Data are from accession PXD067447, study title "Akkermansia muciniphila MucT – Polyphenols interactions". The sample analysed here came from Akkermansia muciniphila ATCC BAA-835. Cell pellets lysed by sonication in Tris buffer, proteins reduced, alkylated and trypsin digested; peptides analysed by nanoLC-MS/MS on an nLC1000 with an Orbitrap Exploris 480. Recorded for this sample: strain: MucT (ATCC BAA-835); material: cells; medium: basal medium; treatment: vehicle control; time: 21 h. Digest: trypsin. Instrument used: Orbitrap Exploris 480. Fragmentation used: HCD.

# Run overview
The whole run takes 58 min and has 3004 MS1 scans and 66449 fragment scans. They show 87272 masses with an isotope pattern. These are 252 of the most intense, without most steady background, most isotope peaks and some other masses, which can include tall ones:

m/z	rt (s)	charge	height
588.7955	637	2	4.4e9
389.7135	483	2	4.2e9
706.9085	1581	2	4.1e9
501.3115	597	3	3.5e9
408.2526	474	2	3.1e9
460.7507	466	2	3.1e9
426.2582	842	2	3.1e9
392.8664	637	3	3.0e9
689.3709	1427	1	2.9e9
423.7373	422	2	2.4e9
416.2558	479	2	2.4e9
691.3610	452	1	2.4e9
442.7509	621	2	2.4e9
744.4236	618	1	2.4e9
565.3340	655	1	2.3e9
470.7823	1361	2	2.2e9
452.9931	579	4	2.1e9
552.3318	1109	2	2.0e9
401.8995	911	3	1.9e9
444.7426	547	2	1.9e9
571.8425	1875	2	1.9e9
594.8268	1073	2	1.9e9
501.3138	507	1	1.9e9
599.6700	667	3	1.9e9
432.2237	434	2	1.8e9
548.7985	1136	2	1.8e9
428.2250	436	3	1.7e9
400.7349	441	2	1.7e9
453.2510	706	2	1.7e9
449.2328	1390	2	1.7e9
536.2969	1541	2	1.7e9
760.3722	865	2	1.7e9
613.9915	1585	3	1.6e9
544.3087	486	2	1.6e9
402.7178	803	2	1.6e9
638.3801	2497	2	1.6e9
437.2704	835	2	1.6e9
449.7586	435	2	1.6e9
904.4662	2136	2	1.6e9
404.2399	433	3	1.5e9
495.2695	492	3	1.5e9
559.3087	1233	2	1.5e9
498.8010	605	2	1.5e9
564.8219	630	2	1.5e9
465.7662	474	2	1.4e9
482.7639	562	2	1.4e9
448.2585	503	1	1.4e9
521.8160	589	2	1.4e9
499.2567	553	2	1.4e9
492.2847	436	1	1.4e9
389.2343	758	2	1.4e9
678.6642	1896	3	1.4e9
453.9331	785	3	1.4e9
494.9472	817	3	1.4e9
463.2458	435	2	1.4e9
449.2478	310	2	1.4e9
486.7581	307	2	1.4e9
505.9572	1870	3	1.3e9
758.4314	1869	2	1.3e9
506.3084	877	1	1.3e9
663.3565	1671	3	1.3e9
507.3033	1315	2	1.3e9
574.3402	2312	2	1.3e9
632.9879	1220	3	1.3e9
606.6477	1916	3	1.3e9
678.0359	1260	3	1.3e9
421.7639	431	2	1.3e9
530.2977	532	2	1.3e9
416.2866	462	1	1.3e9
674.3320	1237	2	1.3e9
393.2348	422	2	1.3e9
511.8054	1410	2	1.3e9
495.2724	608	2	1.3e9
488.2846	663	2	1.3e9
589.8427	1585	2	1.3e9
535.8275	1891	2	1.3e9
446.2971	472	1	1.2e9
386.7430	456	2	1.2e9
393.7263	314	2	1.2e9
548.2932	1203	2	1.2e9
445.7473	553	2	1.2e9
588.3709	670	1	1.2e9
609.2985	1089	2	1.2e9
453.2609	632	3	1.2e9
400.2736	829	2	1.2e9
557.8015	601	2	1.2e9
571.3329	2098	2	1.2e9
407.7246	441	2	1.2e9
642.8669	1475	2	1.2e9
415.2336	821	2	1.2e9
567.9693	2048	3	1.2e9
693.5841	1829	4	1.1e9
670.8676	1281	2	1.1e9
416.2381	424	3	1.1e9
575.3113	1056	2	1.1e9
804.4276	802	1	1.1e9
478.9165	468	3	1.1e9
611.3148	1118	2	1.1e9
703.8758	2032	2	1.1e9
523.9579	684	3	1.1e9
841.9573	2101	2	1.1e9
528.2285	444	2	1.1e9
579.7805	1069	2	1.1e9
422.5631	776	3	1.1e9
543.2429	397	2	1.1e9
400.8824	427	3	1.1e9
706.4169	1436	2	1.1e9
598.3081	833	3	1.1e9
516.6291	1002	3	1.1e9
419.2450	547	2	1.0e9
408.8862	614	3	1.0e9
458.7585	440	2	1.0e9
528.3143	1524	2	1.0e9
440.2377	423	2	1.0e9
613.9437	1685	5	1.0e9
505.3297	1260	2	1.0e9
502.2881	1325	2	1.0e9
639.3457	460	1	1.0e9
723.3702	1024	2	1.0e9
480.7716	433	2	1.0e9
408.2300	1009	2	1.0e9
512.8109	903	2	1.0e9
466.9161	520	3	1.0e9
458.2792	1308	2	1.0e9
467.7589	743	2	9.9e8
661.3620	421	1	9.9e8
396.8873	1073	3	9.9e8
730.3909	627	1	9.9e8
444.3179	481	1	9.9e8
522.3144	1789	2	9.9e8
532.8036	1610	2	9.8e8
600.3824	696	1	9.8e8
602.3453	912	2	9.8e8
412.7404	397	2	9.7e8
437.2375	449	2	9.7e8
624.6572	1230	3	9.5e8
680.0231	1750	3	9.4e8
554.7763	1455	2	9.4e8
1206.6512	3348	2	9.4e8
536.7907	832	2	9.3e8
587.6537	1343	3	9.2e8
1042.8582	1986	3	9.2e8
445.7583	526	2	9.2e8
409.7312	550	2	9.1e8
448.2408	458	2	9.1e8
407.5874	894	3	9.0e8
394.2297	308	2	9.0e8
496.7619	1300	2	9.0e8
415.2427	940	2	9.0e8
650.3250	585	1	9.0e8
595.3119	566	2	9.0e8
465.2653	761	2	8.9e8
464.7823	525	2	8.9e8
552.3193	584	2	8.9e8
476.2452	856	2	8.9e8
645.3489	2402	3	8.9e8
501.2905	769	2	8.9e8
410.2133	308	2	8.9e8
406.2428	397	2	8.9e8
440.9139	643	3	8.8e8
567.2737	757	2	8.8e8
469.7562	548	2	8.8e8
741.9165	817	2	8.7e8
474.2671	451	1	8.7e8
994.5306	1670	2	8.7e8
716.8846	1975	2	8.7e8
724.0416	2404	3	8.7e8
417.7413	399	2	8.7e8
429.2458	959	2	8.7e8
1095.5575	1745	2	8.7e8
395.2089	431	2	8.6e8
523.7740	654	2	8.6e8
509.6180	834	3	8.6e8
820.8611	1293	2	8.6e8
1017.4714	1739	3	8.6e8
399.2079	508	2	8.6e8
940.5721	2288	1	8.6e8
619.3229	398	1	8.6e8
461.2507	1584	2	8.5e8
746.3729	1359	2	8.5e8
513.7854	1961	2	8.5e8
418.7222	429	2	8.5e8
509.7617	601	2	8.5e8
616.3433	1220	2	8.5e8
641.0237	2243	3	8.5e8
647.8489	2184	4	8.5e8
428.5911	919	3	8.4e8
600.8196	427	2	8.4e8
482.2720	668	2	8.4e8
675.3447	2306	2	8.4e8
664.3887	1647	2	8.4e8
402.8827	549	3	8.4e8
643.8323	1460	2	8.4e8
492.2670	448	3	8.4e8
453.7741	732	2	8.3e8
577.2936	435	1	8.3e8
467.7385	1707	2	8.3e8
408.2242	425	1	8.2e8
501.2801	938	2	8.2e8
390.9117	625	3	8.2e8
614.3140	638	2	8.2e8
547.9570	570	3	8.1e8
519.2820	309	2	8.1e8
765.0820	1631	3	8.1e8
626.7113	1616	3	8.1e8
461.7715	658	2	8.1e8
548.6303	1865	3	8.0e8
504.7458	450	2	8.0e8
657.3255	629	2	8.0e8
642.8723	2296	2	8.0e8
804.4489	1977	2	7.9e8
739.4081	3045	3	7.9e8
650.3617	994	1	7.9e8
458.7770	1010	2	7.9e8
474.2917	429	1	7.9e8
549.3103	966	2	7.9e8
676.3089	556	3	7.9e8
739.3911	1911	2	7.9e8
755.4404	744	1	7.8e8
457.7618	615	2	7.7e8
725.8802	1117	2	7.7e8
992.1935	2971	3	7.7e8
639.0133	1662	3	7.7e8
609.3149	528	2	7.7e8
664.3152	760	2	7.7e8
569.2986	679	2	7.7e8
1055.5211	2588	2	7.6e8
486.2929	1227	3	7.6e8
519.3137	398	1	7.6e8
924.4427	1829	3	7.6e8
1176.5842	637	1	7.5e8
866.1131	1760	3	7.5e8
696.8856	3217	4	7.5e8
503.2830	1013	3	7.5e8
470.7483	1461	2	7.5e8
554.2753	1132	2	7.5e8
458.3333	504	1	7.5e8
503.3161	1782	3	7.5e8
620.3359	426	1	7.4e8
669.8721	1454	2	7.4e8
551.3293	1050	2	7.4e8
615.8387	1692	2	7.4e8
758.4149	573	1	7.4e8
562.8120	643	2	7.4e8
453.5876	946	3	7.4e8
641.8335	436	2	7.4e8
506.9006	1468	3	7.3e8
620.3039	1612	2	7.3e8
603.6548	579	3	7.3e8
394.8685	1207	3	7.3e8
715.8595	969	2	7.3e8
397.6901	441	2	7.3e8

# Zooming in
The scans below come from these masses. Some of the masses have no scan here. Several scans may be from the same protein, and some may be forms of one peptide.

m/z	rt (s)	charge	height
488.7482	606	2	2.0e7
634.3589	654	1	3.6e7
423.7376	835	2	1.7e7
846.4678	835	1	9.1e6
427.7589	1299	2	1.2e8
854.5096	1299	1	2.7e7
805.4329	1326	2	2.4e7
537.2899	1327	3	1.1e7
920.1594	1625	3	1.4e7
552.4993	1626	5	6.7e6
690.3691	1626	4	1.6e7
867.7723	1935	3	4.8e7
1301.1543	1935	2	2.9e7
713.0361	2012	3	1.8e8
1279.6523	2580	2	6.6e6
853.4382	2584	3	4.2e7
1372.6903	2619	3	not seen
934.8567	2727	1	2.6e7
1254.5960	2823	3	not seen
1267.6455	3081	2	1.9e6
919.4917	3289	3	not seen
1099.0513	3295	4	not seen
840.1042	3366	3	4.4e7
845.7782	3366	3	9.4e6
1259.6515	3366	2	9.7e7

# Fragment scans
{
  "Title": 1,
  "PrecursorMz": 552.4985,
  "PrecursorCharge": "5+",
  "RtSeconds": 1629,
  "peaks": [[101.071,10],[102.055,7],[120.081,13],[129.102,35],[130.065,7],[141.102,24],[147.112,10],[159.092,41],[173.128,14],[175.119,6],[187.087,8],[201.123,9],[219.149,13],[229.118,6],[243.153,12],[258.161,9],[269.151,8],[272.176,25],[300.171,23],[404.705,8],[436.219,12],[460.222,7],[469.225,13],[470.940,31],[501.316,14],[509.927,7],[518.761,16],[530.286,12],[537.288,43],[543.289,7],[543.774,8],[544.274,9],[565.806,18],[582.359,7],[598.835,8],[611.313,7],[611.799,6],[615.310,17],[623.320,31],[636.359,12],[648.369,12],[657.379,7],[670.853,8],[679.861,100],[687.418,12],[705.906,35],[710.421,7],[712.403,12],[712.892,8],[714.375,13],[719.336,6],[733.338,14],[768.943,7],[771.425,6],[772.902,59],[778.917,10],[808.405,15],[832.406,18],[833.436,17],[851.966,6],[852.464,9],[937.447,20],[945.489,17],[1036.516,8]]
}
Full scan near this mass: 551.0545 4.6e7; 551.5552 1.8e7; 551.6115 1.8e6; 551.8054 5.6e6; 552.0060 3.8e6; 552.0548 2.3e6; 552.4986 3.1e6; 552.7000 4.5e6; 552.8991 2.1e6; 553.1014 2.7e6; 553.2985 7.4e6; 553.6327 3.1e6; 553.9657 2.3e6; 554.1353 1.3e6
Proposed peptides: {"KQEASAVGTKPVVQLWVEGDVPHQR": "secure"}
Interpreted peaks: 101.07 is Imm-Q, 102.06 is Imm-E, 120.08 is b2-H2O²⁺, 159.09 is Imm-W, 175.12 is y1, 269.15 is y4²⁺, 404.71 is y7²⁺, 460.22 is y8-H2O²⁺, 469.23 is y8²⁺, 518.76 is y9²⁺, 537.29 is y4, 544.27 is b5, 598.84 is b12²⁺, 611.80 is y10²⁺, 615.31 is b6, 636.36 is y5, 648.37 is b13²⁺, 712.40 is b14²⁺, 714.38 is b7, 768.94 is b15²⁺, 772.90 is y13-H2O²⁺, 808.41 is y7, 937.45 is y8, 1036.52 is y9

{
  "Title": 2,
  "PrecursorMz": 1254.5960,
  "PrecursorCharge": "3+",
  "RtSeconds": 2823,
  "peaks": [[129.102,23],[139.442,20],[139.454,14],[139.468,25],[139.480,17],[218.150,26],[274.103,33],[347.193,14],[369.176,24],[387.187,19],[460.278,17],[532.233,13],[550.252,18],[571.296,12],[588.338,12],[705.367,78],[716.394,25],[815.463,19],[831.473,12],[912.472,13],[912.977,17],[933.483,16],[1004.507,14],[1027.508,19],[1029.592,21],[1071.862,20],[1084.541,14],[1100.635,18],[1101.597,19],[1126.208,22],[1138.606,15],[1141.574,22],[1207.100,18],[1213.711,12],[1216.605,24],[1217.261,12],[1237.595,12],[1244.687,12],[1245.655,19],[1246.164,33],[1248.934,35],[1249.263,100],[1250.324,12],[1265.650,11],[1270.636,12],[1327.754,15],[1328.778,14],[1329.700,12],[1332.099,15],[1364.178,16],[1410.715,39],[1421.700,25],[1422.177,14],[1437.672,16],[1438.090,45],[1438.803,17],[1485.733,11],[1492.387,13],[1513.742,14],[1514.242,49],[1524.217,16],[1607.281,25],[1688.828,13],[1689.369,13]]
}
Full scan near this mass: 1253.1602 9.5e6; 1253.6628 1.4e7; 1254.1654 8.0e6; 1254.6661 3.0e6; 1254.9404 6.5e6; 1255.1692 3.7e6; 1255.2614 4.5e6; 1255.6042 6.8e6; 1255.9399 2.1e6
Proposed peptides: {"DGTIYWGKDNSLMIDNDMNNHNLATLVQQLEAK": "probable"}
Interpreted peaks: 129.10 is y1-H2O, 218.15 is y2, 274.10 is b3, 347.19 is y3, 369.18 is b4-H2O, 387.19 is b4, 460.28 is y4, 532.23 is b5-H2O, 550.25 is b5, 588.34 is y5, 716.39 is y6, 815.46 is y7, 912.47 is y16²⁺, 912.98 is y16²⁺ M+1, 1029.59 is y9, 1084.54 is y19²⁺, 1100.64 is y10, 1213.71 is y11, 1248.93 is precursor-NH3³⁺, 1249.26 is precursor-NH3³⁺ M+1, 1327.75 is y12, 1513.74 is y27²⁺, 1514.24 is y27²⁺ M+1

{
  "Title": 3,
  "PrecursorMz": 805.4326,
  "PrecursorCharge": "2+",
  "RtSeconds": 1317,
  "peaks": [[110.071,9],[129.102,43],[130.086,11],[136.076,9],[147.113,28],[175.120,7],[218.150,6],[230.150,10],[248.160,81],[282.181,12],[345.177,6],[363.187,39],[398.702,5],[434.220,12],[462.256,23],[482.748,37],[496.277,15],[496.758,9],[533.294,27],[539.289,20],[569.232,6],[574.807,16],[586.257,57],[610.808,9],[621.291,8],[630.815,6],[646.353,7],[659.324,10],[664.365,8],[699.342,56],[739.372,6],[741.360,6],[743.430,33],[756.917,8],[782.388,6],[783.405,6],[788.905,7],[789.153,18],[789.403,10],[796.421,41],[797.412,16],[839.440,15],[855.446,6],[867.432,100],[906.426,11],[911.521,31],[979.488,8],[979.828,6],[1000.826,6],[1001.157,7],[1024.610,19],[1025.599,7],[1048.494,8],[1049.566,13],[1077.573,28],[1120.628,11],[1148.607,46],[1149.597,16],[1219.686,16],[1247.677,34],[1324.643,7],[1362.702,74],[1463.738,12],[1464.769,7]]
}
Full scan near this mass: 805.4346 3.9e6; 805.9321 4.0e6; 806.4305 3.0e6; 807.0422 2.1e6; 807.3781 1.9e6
Proposed peptides: {"RANEDIPAPLAVDTK": "secure"}
Interpreted peaks: 129.10 is y1-H2O, 130.09 is y1-NH3, 147.11 is y1, 230.15 is y2-H2O, 248.16 is y2, 282.18 is int IPA, 345.18 is y3-H2O, 363.19 is y3, 398.70 is b7²⁺, 434.22 is b8²⁺, 462.26 is y4, 482.75 is b9²⁺, 496.28 is int PLAVD, 533.29 is y5, 539.29 is b10²⁺, 569.23 is b5-NH3, 574.81 is b11²⁺, 586.26 is b5, 699.34 is b6, 743.43 is y7, 796.42 is precursor-H2O²⁺, 839.44 is a8, 867.43 is b8, 911.52 is y9, 1024.61 is y10, 1077.57 is b10, 1148.61 is b11, 1219.69 is a12, 1247.68 is b12, 1362.70 is b13, 1463.74 is b14

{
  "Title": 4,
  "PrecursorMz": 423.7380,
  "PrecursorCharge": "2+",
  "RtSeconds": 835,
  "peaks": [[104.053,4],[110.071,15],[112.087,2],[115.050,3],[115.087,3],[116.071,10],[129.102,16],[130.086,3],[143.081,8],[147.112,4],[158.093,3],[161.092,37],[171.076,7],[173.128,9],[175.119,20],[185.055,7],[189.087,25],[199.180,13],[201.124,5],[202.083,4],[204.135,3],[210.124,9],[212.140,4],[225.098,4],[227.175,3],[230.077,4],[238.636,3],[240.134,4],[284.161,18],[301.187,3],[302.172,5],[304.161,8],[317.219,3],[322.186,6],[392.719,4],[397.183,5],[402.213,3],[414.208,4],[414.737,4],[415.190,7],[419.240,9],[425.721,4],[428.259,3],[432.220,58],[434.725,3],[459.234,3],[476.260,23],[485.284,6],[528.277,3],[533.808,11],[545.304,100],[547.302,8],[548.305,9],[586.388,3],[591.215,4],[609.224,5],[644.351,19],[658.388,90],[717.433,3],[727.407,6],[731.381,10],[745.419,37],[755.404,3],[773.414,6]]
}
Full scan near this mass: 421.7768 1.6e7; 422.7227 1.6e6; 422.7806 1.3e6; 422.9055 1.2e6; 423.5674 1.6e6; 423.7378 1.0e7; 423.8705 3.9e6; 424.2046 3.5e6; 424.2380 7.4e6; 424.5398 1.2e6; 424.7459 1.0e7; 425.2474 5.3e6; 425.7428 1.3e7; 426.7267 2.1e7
Proposed peptides: {"TSLIQER": "secure"}
Interpreted peaks: 112.09 is Imm-R-NH3, 158.09 is y1-NH3, 161.09 is a2, 171.08 is b2-H2O, 173.13 is int SL-CO, 175.12 is y1, 189.09 is b2, 199.18 is int LI-CO, 201.12 is int SL, 227.18 is int LI, 284.16 is b3-H2O, 302.17 is b3, 304.16 is y2, 414.21 is y3-H2O, 414.74 is precursor-H2O²⁺, 415.19 is y3-NH3, 432.22 is y3, 528.28 is y4-NH3, 545.30 is y4, 658.39 is y5, 727.41 is y6-H2O, 745.42 is y6

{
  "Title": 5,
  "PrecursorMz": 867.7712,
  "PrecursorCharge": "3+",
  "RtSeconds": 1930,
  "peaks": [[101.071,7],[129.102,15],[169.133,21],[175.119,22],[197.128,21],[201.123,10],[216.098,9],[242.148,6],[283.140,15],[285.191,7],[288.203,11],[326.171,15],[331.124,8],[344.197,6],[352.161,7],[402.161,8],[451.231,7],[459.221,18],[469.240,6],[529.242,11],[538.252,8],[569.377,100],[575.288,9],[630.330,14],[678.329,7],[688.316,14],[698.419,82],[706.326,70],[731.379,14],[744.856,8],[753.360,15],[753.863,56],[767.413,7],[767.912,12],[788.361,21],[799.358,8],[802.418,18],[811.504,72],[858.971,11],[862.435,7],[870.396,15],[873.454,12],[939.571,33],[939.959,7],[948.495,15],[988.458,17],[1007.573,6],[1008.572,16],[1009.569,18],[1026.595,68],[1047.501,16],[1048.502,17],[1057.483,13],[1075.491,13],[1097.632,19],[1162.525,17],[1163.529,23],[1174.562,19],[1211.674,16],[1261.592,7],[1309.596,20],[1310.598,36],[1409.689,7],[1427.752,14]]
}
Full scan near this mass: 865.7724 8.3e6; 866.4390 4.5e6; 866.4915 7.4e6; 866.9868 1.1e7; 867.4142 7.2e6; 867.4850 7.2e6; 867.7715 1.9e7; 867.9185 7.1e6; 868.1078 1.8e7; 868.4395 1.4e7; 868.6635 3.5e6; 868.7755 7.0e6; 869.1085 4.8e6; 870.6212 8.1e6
Proposed peptides: {"KLDMSMPGQSVSENASQIEPALIR": "secure"}
Interpreted peaks: 101.07 is Imm-Q, 175.12 is y1, 216.10 is int QS, 242.15 is int QI, 283.14 is int PGQ, 285.19 is y5²⁺, 288.20 is y2, 331.12 is int SEN, 402.16 is int SENA, 469.24 is int PGQSV, 529.24 is b10-H2O²⁺, 538.25 is b10²⁺, 569.38 is y5, 575.29 is b5, 678.33 is a6, 688.32 is b6-H2O, 698.42 is y6, 706.33 is b6, 788.36 is b15²⁺, 811.50 is y7, 939.57 is y8, 948.50 is y18²⁺, 988.46 is b9, 1009.57 is y9-NH3, 1026.60 is y9, 1047.50 is a10, 1048.50 is a10 M+1, 1057.48 is b10-H2O, 1075.49 is b10, 1097.63 is y10, 1174.56 is b11, 1211.67 is y11, 1261.59 is b12, 1427.75 is y13

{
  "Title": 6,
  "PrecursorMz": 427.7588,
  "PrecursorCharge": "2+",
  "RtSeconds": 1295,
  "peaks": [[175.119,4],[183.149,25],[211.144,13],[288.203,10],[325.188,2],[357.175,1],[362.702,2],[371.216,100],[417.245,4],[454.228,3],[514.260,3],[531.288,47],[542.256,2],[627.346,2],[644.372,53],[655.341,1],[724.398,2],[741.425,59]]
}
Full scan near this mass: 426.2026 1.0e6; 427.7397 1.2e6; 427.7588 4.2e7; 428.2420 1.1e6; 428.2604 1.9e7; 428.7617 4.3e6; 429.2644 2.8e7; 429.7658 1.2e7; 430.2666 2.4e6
Proposed peptides: {"IPLNELR": "secure"}
Interpreted peaks: 175.12 is y1, 183.15 is a2, 211.14 is b2, 288.20 is y2, 325.19 is int PLN, 357.18 is int LNE, 362.70 is y6-NH3²⁺, 371.22 is y6²⁺, 417.25 is y3, 454.23 is int PLNE, 514.26 is y4-NH3, 531.29 is y4, 627.35 is y5-NH3, 644.37 is y5, 724.40 is y6-NH3, 741.43 is y6

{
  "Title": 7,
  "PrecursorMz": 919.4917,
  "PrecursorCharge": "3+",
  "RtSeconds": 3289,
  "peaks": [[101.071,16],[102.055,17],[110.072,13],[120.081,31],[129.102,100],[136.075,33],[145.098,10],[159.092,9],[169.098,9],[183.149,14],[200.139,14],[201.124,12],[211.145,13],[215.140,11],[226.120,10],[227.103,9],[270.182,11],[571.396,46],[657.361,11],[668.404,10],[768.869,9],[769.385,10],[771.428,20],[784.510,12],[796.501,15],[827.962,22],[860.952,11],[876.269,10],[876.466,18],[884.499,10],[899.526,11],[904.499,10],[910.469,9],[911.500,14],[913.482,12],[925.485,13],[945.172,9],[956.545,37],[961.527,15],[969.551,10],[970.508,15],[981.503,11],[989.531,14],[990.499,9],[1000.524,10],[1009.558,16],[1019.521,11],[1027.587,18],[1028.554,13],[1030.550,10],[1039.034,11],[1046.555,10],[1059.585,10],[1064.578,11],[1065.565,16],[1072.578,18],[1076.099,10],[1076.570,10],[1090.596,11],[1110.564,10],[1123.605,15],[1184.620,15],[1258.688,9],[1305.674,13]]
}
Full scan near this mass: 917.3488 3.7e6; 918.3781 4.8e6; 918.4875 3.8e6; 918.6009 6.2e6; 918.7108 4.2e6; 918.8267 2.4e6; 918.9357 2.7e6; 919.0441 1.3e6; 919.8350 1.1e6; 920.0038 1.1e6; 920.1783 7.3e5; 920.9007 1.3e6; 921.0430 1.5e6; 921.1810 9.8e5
Proposed peptides: unknown

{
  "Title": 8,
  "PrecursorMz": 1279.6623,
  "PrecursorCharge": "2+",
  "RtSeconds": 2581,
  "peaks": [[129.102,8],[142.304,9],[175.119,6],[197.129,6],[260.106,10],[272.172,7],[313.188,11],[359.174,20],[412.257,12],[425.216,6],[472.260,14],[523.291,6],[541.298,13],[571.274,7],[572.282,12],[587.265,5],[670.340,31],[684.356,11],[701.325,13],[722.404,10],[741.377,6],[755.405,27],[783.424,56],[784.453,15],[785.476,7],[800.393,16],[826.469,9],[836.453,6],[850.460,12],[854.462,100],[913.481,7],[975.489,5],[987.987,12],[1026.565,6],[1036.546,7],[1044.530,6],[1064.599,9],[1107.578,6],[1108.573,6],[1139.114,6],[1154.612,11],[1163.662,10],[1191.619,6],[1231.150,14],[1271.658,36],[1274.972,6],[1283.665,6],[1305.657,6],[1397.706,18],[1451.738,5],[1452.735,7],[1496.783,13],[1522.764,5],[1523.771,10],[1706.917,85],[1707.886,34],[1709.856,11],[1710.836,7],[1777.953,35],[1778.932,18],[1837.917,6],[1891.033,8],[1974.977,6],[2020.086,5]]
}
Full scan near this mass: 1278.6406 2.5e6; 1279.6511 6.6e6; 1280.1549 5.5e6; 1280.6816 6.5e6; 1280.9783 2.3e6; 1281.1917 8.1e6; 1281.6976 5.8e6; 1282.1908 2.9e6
Proposed peptides: {"MQVIIHQWAFNGSFDQLASLPR": "probable"}
Interpreted peaks: 175.12 is y1, 260.11 is b2, 272.17 is y2, 359.17 is b3, 472.26 is b4, 722.40 is b6, 850.46 is b7, 1036.55 is b8, 1107.58 is b9, 1108.57 is b9 M+1, 1451.74 is y13, 1452.74 is y13 M+1, 1522.76 is y14

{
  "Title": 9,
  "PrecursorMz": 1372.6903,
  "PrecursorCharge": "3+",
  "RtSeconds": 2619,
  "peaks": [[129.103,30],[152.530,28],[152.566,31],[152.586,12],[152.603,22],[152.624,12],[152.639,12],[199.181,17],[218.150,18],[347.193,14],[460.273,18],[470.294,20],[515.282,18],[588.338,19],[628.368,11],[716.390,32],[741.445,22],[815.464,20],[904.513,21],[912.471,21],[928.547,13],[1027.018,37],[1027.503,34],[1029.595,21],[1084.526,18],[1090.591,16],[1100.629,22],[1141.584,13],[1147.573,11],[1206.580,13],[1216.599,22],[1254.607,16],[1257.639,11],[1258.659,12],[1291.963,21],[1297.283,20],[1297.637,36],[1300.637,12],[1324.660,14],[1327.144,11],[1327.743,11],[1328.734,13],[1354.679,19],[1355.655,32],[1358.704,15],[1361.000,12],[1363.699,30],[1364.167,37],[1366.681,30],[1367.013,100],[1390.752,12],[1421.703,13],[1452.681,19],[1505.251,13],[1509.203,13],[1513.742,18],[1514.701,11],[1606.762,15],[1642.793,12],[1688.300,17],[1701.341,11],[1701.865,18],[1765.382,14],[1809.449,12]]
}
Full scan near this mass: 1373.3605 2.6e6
Against scan 2, this peptide measures about 354.28 Da heavier. The peaks in common include that scan's y6, y7, y9, y10, y12, y16²⁺, y19²⁺ and y27²⁺.
Proposed peptides: {"IIKDGTIYWGKDNSLMIDNDMNNHNLATLVQQLEAK": "secure"}
Interpreted peaks: 129.10 is y1-H2O, 199.18 is a2, 218.15 is y2, 347.19 is y3, 460.27 is y4, 470.29 is b4, 588.34 is y5, 628.37 is b6, 716.39 is y6, 741.45 is b7, 815.46 is y7, 904.51 is b8, 912.47 is y16²⁺, 928.55 is y8, 1027.02 is y18²⁺, 1029.60 is y9, 1084.53 is y19²⁺, 1090.59 is b9, 1100.63 is y10, 1206.58 is y21²⁺, 1254.61 is y22-NH3²⁺, 1258.66 is b11-NH3, 1297.64 is y23-H2O²⁺, 1327.74 is y12, 1354.68 is y24-H2O²⁺, 1366.68 is precursor-H2O³⁺, 1367.01 is precursor-NH3³⁺, 1390.75 is b12, 1505.25 is y27-NH3²⁺, 1513.74 is y27²⁺, 1606.76 is y28²⁺, 1642.79 is b29-NH3²⁺, 1688.30 is y29²⁺

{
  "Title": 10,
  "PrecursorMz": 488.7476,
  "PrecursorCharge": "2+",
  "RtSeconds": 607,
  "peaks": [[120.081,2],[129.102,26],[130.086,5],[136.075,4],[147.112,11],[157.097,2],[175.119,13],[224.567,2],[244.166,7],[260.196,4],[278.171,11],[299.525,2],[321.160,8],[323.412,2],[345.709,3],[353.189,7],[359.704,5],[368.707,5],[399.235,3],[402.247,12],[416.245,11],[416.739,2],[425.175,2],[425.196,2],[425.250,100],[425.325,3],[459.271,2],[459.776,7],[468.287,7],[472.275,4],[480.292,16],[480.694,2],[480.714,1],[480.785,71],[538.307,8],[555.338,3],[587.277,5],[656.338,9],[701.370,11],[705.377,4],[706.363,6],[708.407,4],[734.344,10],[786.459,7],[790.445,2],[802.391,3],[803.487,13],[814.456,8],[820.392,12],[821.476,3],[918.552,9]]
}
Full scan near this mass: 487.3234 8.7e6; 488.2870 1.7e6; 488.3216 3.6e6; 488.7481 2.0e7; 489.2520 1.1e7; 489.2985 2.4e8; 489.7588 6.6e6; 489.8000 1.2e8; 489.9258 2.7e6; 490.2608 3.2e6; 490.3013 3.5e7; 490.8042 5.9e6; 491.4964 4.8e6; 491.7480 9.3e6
Proposed peptides: {"GVDIRDC[Propionamide]K": "probable"}
Interpreted peaks: 129.10 is a2, 130.09 is y1-NH3, 147.11 is y1, 157.10 is b2, 321.16 is y2, 353.19 is y5²⁺, 656.34 is b6, 705.38 is y5, 802.39 is y6-H2O, 820.39 is y6

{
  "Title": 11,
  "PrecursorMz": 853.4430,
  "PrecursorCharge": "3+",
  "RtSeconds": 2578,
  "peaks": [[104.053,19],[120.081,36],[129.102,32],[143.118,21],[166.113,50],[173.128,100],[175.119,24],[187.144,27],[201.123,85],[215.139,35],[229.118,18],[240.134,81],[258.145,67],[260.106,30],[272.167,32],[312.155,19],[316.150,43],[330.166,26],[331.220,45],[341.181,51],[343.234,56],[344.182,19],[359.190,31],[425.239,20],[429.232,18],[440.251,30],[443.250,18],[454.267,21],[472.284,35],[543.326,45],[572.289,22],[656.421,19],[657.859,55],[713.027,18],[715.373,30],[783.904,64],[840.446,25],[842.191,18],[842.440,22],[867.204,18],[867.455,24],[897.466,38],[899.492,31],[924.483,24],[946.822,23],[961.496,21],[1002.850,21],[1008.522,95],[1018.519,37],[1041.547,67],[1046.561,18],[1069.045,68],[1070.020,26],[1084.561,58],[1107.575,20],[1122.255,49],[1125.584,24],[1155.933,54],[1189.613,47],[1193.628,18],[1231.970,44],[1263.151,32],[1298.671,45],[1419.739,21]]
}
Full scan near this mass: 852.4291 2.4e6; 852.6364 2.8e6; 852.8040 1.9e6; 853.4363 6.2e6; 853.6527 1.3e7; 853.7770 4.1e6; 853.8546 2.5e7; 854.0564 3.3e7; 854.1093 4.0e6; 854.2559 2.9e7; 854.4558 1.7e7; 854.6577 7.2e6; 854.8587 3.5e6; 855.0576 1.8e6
The same neutral mass as scan 8, in a different charge state and at about the same time. Shared peaks include that scan's b2, b9 and y1.
Proposed peptides: {"MQVIIHQWAFNGSFDQLASLPR": "probable"}
Interpreted peaks: 104.05 is Imm-M, 120.08 is Imm-F, 175.12 is y1, 260.11 is b2, 472.28 is y4, 543.33 is y5, 899.49 is y8, 1018.52 is b8-H2O, 1046.56 is y9, 1107.58 is b9

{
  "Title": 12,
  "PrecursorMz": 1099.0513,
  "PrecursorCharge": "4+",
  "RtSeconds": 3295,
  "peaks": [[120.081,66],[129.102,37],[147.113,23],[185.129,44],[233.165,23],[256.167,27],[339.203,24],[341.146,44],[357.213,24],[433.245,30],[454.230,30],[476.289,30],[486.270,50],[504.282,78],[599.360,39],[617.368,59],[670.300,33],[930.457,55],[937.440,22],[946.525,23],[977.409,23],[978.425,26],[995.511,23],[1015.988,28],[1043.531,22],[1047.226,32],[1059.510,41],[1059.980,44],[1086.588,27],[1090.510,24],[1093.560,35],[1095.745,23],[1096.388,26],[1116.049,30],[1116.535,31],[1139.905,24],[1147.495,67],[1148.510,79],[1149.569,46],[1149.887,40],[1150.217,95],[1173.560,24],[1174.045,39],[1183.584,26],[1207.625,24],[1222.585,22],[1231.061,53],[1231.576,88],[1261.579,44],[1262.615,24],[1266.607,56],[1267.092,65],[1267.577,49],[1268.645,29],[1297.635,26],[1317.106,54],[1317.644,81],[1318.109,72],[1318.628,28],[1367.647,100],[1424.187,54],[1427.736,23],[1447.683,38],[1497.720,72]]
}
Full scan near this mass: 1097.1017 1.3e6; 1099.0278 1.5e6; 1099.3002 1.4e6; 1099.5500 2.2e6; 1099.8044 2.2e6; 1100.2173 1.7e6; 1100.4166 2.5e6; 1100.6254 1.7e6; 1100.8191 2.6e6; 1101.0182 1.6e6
Proposed peptides: {"LAATFILDTPDQIFLTTADDLSGNPDFHRPDC[Propionamide]FCTPILK": "favoured"}
Interpreted peaks: 120.08 is Imm-F, 129.10 is y1-H2O, 147.11 is y1, 185.13 is b2, 256.17 is b3, 339.20 is b4-H2O, 341.15 is int PDQ, 357.21 is b4, 433.25 is int ATFI, 454.23 is int PDQI, 476.29 is a5, 486.27 is b5-H2O, 504.28 is b5, 599.36 is b6-H2O, 617.37 is b6, 930.46 is y15²⁺, 946.53 is b9, 995.51 is y8, 1015.99 is y17²⁺, 1059.51 is y18²⁺, 1116.05 is y19²⁺, 1149.89 is y30³⁺, 1150.22 is y30³⁺ M+1, 1173.56 is y20²⁺, 1183.58 is y31³⁺, 1231.06 is y21²⁺, 1266.61 is y22²⁺, 1268.65 is b12-H2O, 1317.11 is y23²⁺, 1367.65 is y24²⁺, 1424.19 is y25²⁺, 1497.72 is y26²⁺

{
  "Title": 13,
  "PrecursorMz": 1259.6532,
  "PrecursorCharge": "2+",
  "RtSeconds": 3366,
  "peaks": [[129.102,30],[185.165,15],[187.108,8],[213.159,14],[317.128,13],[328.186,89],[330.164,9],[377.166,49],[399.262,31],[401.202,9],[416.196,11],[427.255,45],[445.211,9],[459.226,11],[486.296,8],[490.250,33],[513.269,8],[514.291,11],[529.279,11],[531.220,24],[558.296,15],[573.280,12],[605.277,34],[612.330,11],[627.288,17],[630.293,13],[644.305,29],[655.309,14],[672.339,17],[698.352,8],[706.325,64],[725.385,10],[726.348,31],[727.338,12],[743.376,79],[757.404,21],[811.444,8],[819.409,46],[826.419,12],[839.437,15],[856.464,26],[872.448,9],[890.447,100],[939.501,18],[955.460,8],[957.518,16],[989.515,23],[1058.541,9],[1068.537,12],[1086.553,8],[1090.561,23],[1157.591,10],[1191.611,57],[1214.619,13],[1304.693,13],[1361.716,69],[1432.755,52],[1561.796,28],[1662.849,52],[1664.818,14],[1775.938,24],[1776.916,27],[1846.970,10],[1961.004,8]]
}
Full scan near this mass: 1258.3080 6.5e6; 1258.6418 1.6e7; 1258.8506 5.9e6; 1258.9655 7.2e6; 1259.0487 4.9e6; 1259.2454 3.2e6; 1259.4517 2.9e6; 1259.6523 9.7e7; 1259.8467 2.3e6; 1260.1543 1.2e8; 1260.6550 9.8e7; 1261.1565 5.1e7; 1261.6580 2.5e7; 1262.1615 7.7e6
Proposed peptides: {"VIDVMNALTEAGITTVALTDLKDD": "secure"}
Interpreted peaks: 185.17 is a2, 213.16 is b2, 317.13 is int MNA, 328.19 is b3, 330.16 is int LTD, 377.17 is y3, 399.26 is a4, 401.20 is int ALTD, 416.20 is int VMNA, 427.26 is b4, 459.23 is int IDVM, 490.25 is y4, 558.30 is b5, 605.28 is y5, 655.31 is b6-NH3, 672.34 is b6, 706.33 is y6, 726.35 is b7-NH3, 743.38 is b7, 819.41 is y7, 839.44 is b8-NH3, 856.46 is b8, 890.45 is y8, 939.50 is b9-H2O, 989.52 is y9, 1068.54 is b10-H2O, 1086.55 is b10, 1090.56 is y10, 1157.59 is b11, 1191.61 is y11, 1214.62 is b12, 1304.69 is y12, 1361.72 is y13, 1432.76 is y14, 1561.80 is y15, 1662.85 is y16, 1775.94 is y17, 1846.97 is y18, 1961.00 is y19

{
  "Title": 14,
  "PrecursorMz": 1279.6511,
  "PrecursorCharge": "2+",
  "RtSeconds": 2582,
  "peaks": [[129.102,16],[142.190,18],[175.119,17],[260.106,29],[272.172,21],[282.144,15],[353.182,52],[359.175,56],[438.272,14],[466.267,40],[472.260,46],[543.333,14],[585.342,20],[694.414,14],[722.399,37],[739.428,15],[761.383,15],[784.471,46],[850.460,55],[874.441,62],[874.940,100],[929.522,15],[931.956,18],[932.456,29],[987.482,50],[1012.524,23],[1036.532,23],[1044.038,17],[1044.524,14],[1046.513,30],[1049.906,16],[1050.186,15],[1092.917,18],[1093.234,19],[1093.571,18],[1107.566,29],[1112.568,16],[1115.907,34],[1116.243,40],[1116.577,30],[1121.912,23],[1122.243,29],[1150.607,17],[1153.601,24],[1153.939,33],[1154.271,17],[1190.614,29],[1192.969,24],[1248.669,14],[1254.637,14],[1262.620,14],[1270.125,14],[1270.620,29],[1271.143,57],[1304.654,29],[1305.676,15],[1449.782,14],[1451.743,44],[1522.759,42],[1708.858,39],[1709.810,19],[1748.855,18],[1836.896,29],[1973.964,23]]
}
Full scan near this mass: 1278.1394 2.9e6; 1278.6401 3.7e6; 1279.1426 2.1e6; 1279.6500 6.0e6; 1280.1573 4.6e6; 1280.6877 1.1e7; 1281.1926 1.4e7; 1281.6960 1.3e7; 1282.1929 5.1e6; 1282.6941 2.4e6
Same neutral mass as scan 11, at another charge and at about the same time. Recurring here: scan 11's b2, b9, y1 and y5.
Proposed peptides: {"MQVIIHQWAFNGSFDQLASLPR": "secure"}
Interpreted peaks: 175.12 is y1, 260.11 is b2, 272.17 is y2, 359.18 is b3, 472.26 is b4, 543.33 is y5, 585.34 is b5, 722.40 is b6, 784.47 is y7, 850.46 is b7, 987.48 is y17²⁺, 1036.53 is b8, 1044.04 is y18²⁺, 1107.57 is b9, 1116.58 is y10-NH3, 1190.61 is y11, 1254.64 is b10, 1271.14 is precursor-NH3²⁺, 1304.65 is y12, 1451.74 is y13, 1522.76 is y14, 1708.86 is y15, 1836.90 is y16, 1973.96 is y17

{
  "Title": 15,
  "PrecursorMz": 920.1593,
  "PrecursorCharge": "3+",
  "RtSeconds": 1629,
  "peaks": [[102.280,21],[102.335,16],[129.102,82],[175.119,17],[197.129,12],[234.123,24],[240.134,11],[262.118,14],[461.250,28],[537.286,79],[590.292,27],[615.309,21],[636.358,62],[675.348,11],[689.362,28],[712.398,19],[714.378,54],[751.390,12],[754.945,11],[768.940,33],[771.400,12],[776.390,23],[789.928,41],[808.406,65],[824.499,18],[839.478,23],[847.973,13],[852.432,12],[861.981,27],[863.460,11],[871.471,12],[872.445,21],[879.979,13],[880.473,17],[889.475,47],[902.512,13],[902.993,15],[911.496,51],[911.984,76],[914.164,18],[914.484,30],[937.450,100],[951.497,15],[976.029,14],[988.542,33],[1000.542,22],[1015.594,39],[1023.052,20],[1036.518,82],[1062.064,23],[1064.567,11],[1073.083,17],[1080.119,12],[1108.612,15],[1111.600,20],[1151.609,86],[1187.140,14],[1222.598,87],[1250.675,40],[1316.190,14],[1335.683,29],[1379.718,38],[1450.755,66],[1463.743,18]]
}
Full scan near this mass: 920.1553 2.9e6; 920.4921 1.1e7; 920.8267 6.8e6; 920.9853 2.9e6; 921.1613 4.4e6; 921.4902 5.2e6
The same neutral mass as scan 1, at another charge and at about the same time. The peaks in common include that scan's b14²⁺, b15²⁺, y1, y4, y5, y7, y8 and y9.
Proposed peptides: {"KQEASAVGTKPVVQLWVEGDVPHQR": "secure"}
Interpreted peaks: 175.12 is y1, 197.13 is int PV, 240.13 is b2-NH3, 537.29 is y4, 615.31 is b6, 636.36 is y5, 712.40 is b14²⁺, 714.38 is b7, 751.39 is y6, 768.94 is b15²⁺, 771.40 is b8, 808.41 is y7, 861.98 is b16²⁺, 872.45 is b9, 902.51 is b17-H2O²⁺, 902.99 is b17-NH3²⁺, 914.16 is precursor-H2O³⁺, 914.48 is precursor-NH3³⁺, 937.45 is y8, 976.03 is b18²⁺, 1000.54 is b10, 1023.05 is y18²⁺, 1036.52 is y9, 1062.06 is b20²⁺, 1111.60 is b21²⁺, 1151.61 is y21²⁺, 1187.14 is y22²⁺, 1222.60 is y10, 1335.68 is y11, 1463.74 is y12
Probable second peptide in the scan: NFKAEVYVLTKEEGGR/2 at m/z 920.48, with 262.12 is b2, 461.25 is b4, 590.29 is b5, 689.36 is b6, 776.39 is y7, 889.48 is y8, 951.50 is b8, 988.54 is y9, 1250.68 is y11, 1379.72 is y12, 1450.76 is y13

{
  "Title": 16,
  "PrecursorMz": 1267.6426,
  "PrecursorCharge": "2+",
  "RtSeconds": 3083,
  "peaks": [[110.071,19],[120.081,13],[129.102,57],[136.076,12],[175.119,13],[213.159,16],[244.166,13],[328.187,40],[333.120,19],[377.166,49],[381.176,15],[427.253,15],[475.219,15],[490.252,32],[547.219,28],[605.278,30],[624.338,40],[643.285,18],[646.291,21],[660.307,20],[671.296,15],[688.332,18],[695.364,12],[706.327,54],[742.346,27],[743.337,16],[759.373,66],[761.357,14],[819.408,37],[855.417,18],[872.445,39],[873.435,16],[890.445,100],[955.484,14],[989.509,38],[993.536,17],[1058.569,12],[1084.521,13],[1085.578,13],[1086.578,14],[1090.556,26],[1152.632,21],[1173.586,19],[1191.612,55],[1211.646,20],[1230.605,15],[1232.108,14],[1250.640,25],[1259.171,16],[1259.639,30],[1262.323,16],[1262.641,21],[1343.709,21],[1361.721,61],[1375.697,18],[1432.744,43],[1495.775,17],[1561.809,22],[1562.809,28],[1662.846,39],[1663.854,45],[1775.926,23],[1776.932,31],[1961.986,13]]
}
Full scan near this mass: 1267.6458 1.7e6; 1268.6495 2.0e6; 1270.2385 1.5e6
Against scan 13, this peptide measures about 15.98 Da heavier. Shared peaks include scan 13's y9, y10, y11, y13, y14, y15, y16 and y17. Moved by the same mass: that scan's b6 to 688.33, b7 to 759.37, b8 to 872.45, b11 to 1173.59, b12 to 1230.61.
Proposed peptides: {"VIDVM[Oxidation]NALTEAGITTVALTDLKDD": "probable"}
Interpreted peaks: 213.16 is b2, 328.19 is b3, 377.17 is y3, 427.25 is b4, 490.25 is y4, 605.28 is y5, 624.34 is b6-CH4SO, 671.30 is b6-NH3, 688.33 is b6, 706.33 is y6, 742.35 is b7-NH3, 759.37 is b7, 819.41 is y7, 855.42 is b8-NH3, 872.45 is b8, 873.44 is y8-NH3, 890.45 is y8, 955.48 is b9-H2O, 989.51 is y9, 1084.52 is b10-H2O, 1090.56 is y10, 1173.59 is b11, 1191.61 is y11, 1230.61 is b12, 1343.71 is b13, 1361.72 is y13, 1432.74 is y14, 1561.81 is y15, 1562.81 is y15 M+1, 1662.85 is y16, 1663.85 is y16 M+1, 1775.93 is y17, 1776.93 is y17 M+1

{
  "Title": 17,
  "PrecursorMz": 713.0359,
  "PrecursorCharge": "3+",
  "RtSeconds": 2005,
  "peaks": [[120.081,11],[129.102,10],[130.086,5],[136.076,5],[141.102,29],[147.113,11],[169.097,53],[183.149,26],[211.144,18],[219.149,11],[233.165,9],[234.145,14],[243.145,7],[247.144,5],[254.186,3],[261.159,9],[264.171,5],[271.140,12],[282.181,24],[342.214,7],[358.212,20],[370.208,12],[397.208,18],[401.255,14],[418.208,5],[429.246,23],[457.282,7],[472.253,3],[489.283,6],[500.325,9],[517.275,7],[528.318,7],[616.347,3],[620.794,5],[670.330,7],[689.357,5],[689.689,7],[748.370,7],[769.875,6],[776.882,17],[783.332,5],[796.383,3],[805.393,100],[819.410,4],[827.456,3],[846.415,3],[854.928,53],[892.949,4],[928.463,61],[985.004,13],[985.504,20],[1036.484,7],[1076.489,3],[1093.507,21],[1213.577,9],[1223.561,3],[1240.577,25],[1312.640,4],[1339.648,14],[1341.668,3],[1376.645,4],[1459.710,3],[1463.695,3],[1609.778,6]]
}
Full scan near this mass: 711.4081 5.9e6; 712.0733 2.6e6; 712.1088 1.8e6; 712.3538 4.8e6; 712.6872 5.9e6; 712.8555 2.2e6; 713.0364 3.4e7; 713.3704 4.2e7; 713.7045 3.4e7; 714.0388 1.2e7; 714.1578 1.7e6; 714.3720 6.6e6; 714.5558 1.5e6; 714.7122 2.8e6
Proposed peptides: {"LFPNLYHFEEYGVPQKR": "outside chance", "LPENITKRDVYGM[Oxidation]NVGWK with an M+1 precursor": "outside chance"}
Interpreted peaks (first sequence): 120.08 is Imm-F, 136.08 is Imm-Y, 233.17 is a2, 243.15 is b2-H2O, 261.16 is b2, 358.21 is b3, 472.25 is b4, 528.32 is y4, 776.88 is y12²⁺, 796.38 is b13-H2O²⁺, 805.39 is b13²⁺, 1609.78 is b13

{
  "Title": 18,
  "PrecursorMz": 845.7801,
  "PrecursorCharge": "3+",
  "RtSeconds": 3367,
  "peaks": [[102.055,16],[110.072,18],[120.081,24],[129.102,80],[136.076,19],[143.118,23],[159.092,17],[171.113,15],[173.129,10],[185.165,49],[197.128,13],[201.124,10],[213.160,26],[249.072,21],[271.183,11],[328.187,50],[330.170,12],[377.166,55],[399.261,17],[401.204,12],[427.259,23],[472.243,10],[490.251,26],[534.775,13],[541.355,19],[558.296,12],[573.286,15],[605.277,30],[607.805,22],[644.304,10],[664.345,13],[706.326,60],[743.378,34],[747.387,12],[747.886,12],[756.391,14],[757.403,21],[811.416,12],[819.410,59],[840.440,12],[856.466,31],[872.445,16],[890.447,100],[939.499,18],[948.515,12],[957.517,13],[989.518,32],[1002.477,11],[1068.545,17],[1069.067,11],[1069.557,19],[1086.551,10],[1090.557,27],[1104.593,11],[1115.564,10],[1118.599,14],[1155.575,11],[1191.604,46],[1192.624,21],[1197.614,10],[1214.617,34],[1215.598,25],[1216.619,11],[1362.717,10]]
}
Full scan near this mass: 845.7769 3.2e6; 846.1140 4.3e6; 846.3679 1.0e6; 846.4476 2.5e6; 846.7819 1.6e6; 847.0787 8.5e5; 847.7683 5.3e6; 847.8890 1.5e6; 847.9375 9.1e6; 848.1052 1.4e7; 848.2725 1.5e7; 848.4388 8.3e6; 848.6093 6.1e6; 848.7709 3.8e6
Proposed peptides: {"VIDVM[Oxidation]NALTEAGITTVALTDLKDD with an M+1 precursor": "probable"}
Interpreted peaks: 102.06 is Imm-E, 143.12 is int GI-CO, 171.11 is int GI, 173.13 is int TV-CO, 185.17 is a2, 201.12 is int TV, 213.16 is b2, 249.07 is y2, 328.19 is b3, 377.17 is y3, 399.26 is a4, 401.20 is y7-H2O²⁺, 427.26 is b4, 472.24 is y4-H2O, 490.25 is y4, 605.28 is y5, 706.33 is y6, 819.41 is y7, 890.45 is y8, 989.52 is y9, 1090.56 is y10, 1155.58 is b11-H2O, 1191.60 is y11, 1192.62 is b23-NH3²⁺

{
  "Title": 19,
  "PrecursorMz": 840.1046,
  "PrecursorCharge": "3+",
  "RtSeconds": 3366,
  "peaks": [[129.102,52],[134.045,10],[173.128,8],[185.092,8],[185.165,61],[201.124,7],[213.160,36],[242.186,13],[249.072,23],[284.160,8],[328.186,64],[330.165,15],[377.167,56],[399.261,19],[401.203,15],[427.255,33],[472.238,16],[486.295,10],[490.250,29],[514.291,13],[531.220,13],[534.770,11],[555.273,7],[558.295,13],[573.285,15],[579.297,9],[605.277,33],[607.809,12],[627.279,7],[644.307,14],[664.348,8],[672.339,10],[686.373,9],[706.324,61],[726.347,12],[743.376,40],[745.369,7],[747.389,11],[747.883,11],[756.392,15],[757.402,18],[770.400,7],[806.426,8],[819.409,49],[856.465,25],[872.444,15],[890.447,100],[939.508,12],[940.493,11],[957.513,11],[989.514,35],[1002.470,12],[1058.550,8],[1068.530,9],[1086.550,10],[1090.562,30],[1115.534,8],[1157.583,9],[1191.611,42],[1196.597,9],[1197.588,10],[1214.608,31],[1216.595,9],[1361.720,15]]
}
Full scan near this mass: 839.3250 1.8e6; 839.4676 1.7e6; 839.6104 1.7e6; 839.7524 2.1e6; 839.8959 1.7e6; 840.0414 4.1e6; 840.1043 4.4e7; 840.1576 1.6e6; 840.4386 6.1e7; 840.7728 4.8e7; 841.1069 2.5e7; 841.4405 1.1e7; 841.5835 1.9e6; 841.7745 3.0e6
Same neutral mass as scan 13, at another charge and at about the same time. Shared peaks include that scan's y5, y6, y7, y8, y9, y10, y11 and y13.
Proposed peptides: {"VIDVMNALTEAGITTVALTDLKDD": "secure"}
Interpreted peaks: 134.05 is y1, 173.13 is int TV-CO, 185.17 is a2, 201.12 is int TV, 213.16 is b2, 242.19 is int LK, 249.07 is y2, 328.19 is b3, 330.17 is int LTD, 377.17 is y3, 399.26 is a4, 401.20 is y7-H2O²⁺, 427.26 is b4, 472.24 is y4-H2O, 490.25 is y4, 558.30 is b5, 605.28 is y5, 672.34 is b6, 706.32 is y6, 726.35 is b7-NH3, 743.38 is b7, 819.41 is y7, 856.47 is b8, 890.45 is y8, 957.51 is b9, 989.51 is y9, 1058.55 is a10, 1068.53 is b10-H2O, 1086.55 is b10, 1090.56 is y10, 1157.58 is b11, 1191.61 is y11, 1196.60 is b12-H2O, 1197.59 is b12-NH3, 1214.61 is b12, 1361.72 is y13

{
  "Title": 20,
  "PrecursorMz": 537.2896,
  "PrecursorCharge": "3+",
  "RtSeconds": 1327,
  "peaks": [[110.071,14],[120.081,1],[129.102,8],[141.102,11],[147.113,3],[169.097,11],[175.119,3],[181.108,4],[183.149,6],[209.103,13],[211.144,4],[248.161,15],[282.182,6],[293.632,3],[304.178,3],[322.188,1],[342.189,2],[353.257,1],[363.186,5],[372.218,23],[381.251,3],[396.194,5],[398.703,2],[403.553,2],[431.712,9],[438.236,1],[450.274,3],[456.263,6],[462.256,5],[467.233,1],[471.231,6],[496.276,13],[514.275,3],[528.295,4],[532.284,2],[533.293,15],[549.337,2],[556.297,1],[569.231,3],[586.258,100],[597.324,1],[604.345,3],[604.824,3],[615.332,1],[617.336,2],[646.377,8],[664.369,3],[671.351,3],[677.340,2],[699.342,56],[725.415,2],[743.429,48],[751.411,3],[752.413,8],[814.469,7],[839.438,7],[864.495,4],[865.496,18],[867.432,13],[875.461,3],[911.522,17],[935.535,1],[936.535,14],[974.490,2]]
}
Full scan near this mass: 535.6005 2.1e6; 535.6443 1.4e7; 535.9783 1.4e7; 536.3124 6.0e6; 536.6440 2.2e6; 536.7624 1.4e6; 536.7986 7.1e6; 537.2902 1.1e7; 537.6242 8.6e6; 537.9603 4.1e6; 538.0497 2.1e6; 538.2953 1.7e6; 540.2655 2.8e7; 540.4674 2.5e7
Same neutral mass as scan 3, in a different charge state and at about the same time. The peaks in common include scan 3's b8, y1, y2, y3, y4, y5, y7 and y9.
Proposed peptides: {"RANEDIPAPLAVDTK": "secure"}
Interpreted peaks: 129.10 is y1-H2O, 141.10 is int PA-CO, 147.11 is y1, 169.10 is int PA, 183.15 is int IP-CO, 211.14 is int IP, 248.16 is y2, 282.18 is int IPA, 293.63 is b5²⁺, 342.19 is b3, 363.19 is y3, 372.22 is y7²⁺, 381.25 is int PLAV, 398.70 is b7²⁺, 450.27 is int PAPLA, 456.26 is y9²⁺, 462.26 is y4, 471.23 is b4, 496.28 is int PLAVD, 533.29 is y5, 549.34 is int PAPLAV, 569.23 is b5-NH3, 586.26 is b5, 597.32 is int PLAVDT, 615.33 is b12-H2O²⁺, 646.38 is y6, 671.35 is a6, 699.34 is b6, 725.42 is y7-H2O, 743.43 is y7, 814.47 is y8, 839.44 is a8, 867.43 is b8, 911.52 is y9

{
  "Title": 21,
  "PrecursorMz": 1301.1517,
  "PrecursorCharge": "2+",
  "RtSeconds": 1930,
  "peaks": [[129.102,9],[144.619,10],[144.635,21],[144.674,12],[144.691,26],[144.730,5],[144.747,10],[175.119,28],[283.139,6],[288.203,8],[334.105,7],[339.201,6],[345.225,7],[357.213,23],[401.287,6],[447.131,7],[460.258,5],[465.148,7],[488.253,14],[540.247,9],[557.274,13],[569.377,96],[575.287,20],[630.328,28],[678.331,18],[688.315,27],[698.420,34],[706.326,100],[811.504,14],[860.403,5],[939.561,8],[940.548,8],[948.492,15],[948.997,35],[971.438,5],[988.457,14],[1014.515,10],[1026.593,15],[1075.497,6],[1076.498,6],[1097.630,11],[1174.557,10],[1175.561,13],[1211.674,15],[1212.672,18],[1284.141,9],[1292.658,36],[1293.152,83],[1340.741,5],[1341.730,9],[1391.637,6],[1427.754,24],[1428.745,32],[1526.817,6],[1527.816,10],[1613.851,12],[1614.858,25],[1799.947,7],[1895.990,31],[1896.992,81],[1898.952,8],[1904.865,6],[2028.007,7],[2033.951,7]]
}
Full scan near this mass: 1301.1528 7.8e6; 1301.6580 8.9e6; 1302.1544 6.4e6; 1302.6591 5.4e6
Same neutral mass as scan 5, at another charge and at about the same time. Shared peaks include scan 5's y6, y7, y8, y9, y10, y11, y13 and y18²⁺.
Proposed peptides: {"KLDMSMPGQSVSENASQIEPALIR": "secure"}
Interpreted peaks: 175.12 is y1, 283.14 is int PGQ, 288.20 is y2, 334.11 is int DMS, 339.20 is b3-H2O, 357.21 is b3, 401.29 is y3, 460.26 is a4, 465.15 is int DMSM, 488.25 is b4, 557.27 is b5-H2O, 569.38 is y5, 575.29 is b5, 678.33 is a6, 688.32 is b6-H2O, 698.42 is y6, 706.33 is b6, 811.50 is y7, 860.40 is b8, 939.56 is y8, 948.49 is y18²⁺, 971.44 is b9-NH3, 988.46 is b9, 1026.59 is y9, 1075.50 is b10, 1076.50 is b10 M+1, 1097.63 is y10, 1174.56 is b11, 1175.56 is b11 M+1, 1211.67 is y11, 1212.67 is y11 M+1, 1427.75 is y13, 1526.82 is y14, 1527.82 is y14 M+1, 1613.85 is y15, 1895.99 is y18

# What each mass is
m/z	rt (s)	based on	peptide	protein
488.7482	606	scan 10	GVDIRDC[Propionamide]K	DOMON-like domain-containing protein (B2UL16)
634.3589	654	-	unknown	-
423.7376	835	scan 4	TSLIQER	Biopolymer transport protein ExbD/TolR (B2UP14)
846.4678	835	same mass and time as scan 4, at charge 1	TSLIQER	Biopolymer transport protein ExbD/TolR (B2UP14)
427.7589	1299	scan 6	IPLNELR	DOMON-like domain-containing protein (B2UL16)
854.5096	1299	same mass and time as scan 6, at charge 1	IPLNELR	DOMON-like domain-containing protein (B2UL16)
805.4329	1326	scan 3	RANEDIPAPLAVDTK	DOMON-like domain-containing protein (B2UL16)
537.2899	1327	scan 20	RANEDIPAPLAVDTK	DOMON-like domain-containing protein (B2UL16)
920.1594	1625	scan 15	KQEASAVGTKPVVQLWVEGDVPHQR	Biopolymer transport protein ExbD/TolR (B2UP14)
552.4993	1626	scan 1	KQEASAVGTKPVVQLWVEGDVPHQR	Biopolymer transport protein ExbD/TolR (B2UP14)
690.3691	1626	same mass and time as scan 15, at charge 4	KQEASAVGTKPVVQLWVEGDVPHQR	Biopolymer transport protein ExbD/TolR (B2UP14)
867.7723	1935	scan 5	KLDMSMPGQSVSENASQIEPALIR	Biopolymer transport protein ExbD/TolR (B2UP14)
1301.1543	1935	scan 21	KLDMSMPGQSVSENASQIEPALIR	Biopolymer transport protein ExbD/TolR (B2UP14)
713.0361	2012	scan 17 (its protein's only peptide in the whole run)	LFPNLYHFEEYGVPQKR (only a guess)	haeIIIM, if the peptide is right (rests on one peptide)
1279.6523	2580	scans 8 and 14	MQVIIHQWAFNGSFDQLASLPR	DOMON-like domain-containing protein (B2UL16)
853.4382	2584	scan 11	MQVIIHQWAFNGSFDQLASLPR	DOMON-like domain-containing protein (B2UL16)
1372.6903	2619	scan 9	IIKDGTIYWGKDNSLMIDNDMNNHNLATLVQQLEAK	Biopolymer transport protein ExbD/TolR (B2UP14)
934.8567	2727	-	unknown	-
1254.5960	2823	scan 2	DGTIYWGKDNSLMIDNDMNNHNLATLVQQLEAK	Biopolymer transport protein ExbD/TolR (B2UP14)
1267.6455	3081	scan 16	VIDVM[Oxidation]NALTEAGITTVALTDLKDD	Biopolymer transport protein ExbD/TolR (B2UP14)
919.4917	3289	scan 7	unknown	-
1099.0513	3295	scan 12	LAATFILDTPDQIFLTTADDLSGNPDFHRPDC[Propionamide]FCTPILK (uncertain)	DOMON-like domain-containing protein (B2UL16), if the peptide is right
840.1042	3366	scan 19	VIDVMNALTEAGITTVALTDLKDD	Biopolymer transport protein ExbD/TolR (B2UP14)
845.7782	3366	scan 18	VIDVM[Oxidation]NALTEAGITTVALTDLKDD with an M+1 precursor	Biopolymer transport protein ExbD/TolR (B2UP14)
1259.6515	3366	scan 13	VIDVMNALTEAGITTVALTDLKDD	Biopolymer transport protein ExbD/TolR (B2UP14)

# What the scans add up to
- Scans 1, 2, 4, 5, 9, 13, 15, 16, 18, 19 and 21: 6 peptides of Biopolymer transport protein ExbD/TolR (Amuc_0546, B2UP14). These scans cover residues 37-152 of its 152 residues.
- Scans 3, 6, 8, 10, 11, 14 and 20: 4 peptides of DOMON-like domain-containing protein (Amuc_1467, B2UL16). These scans cover residues 1-22, 113-127 and 141-155 of its 194 residues. Scan 12 may belong here too.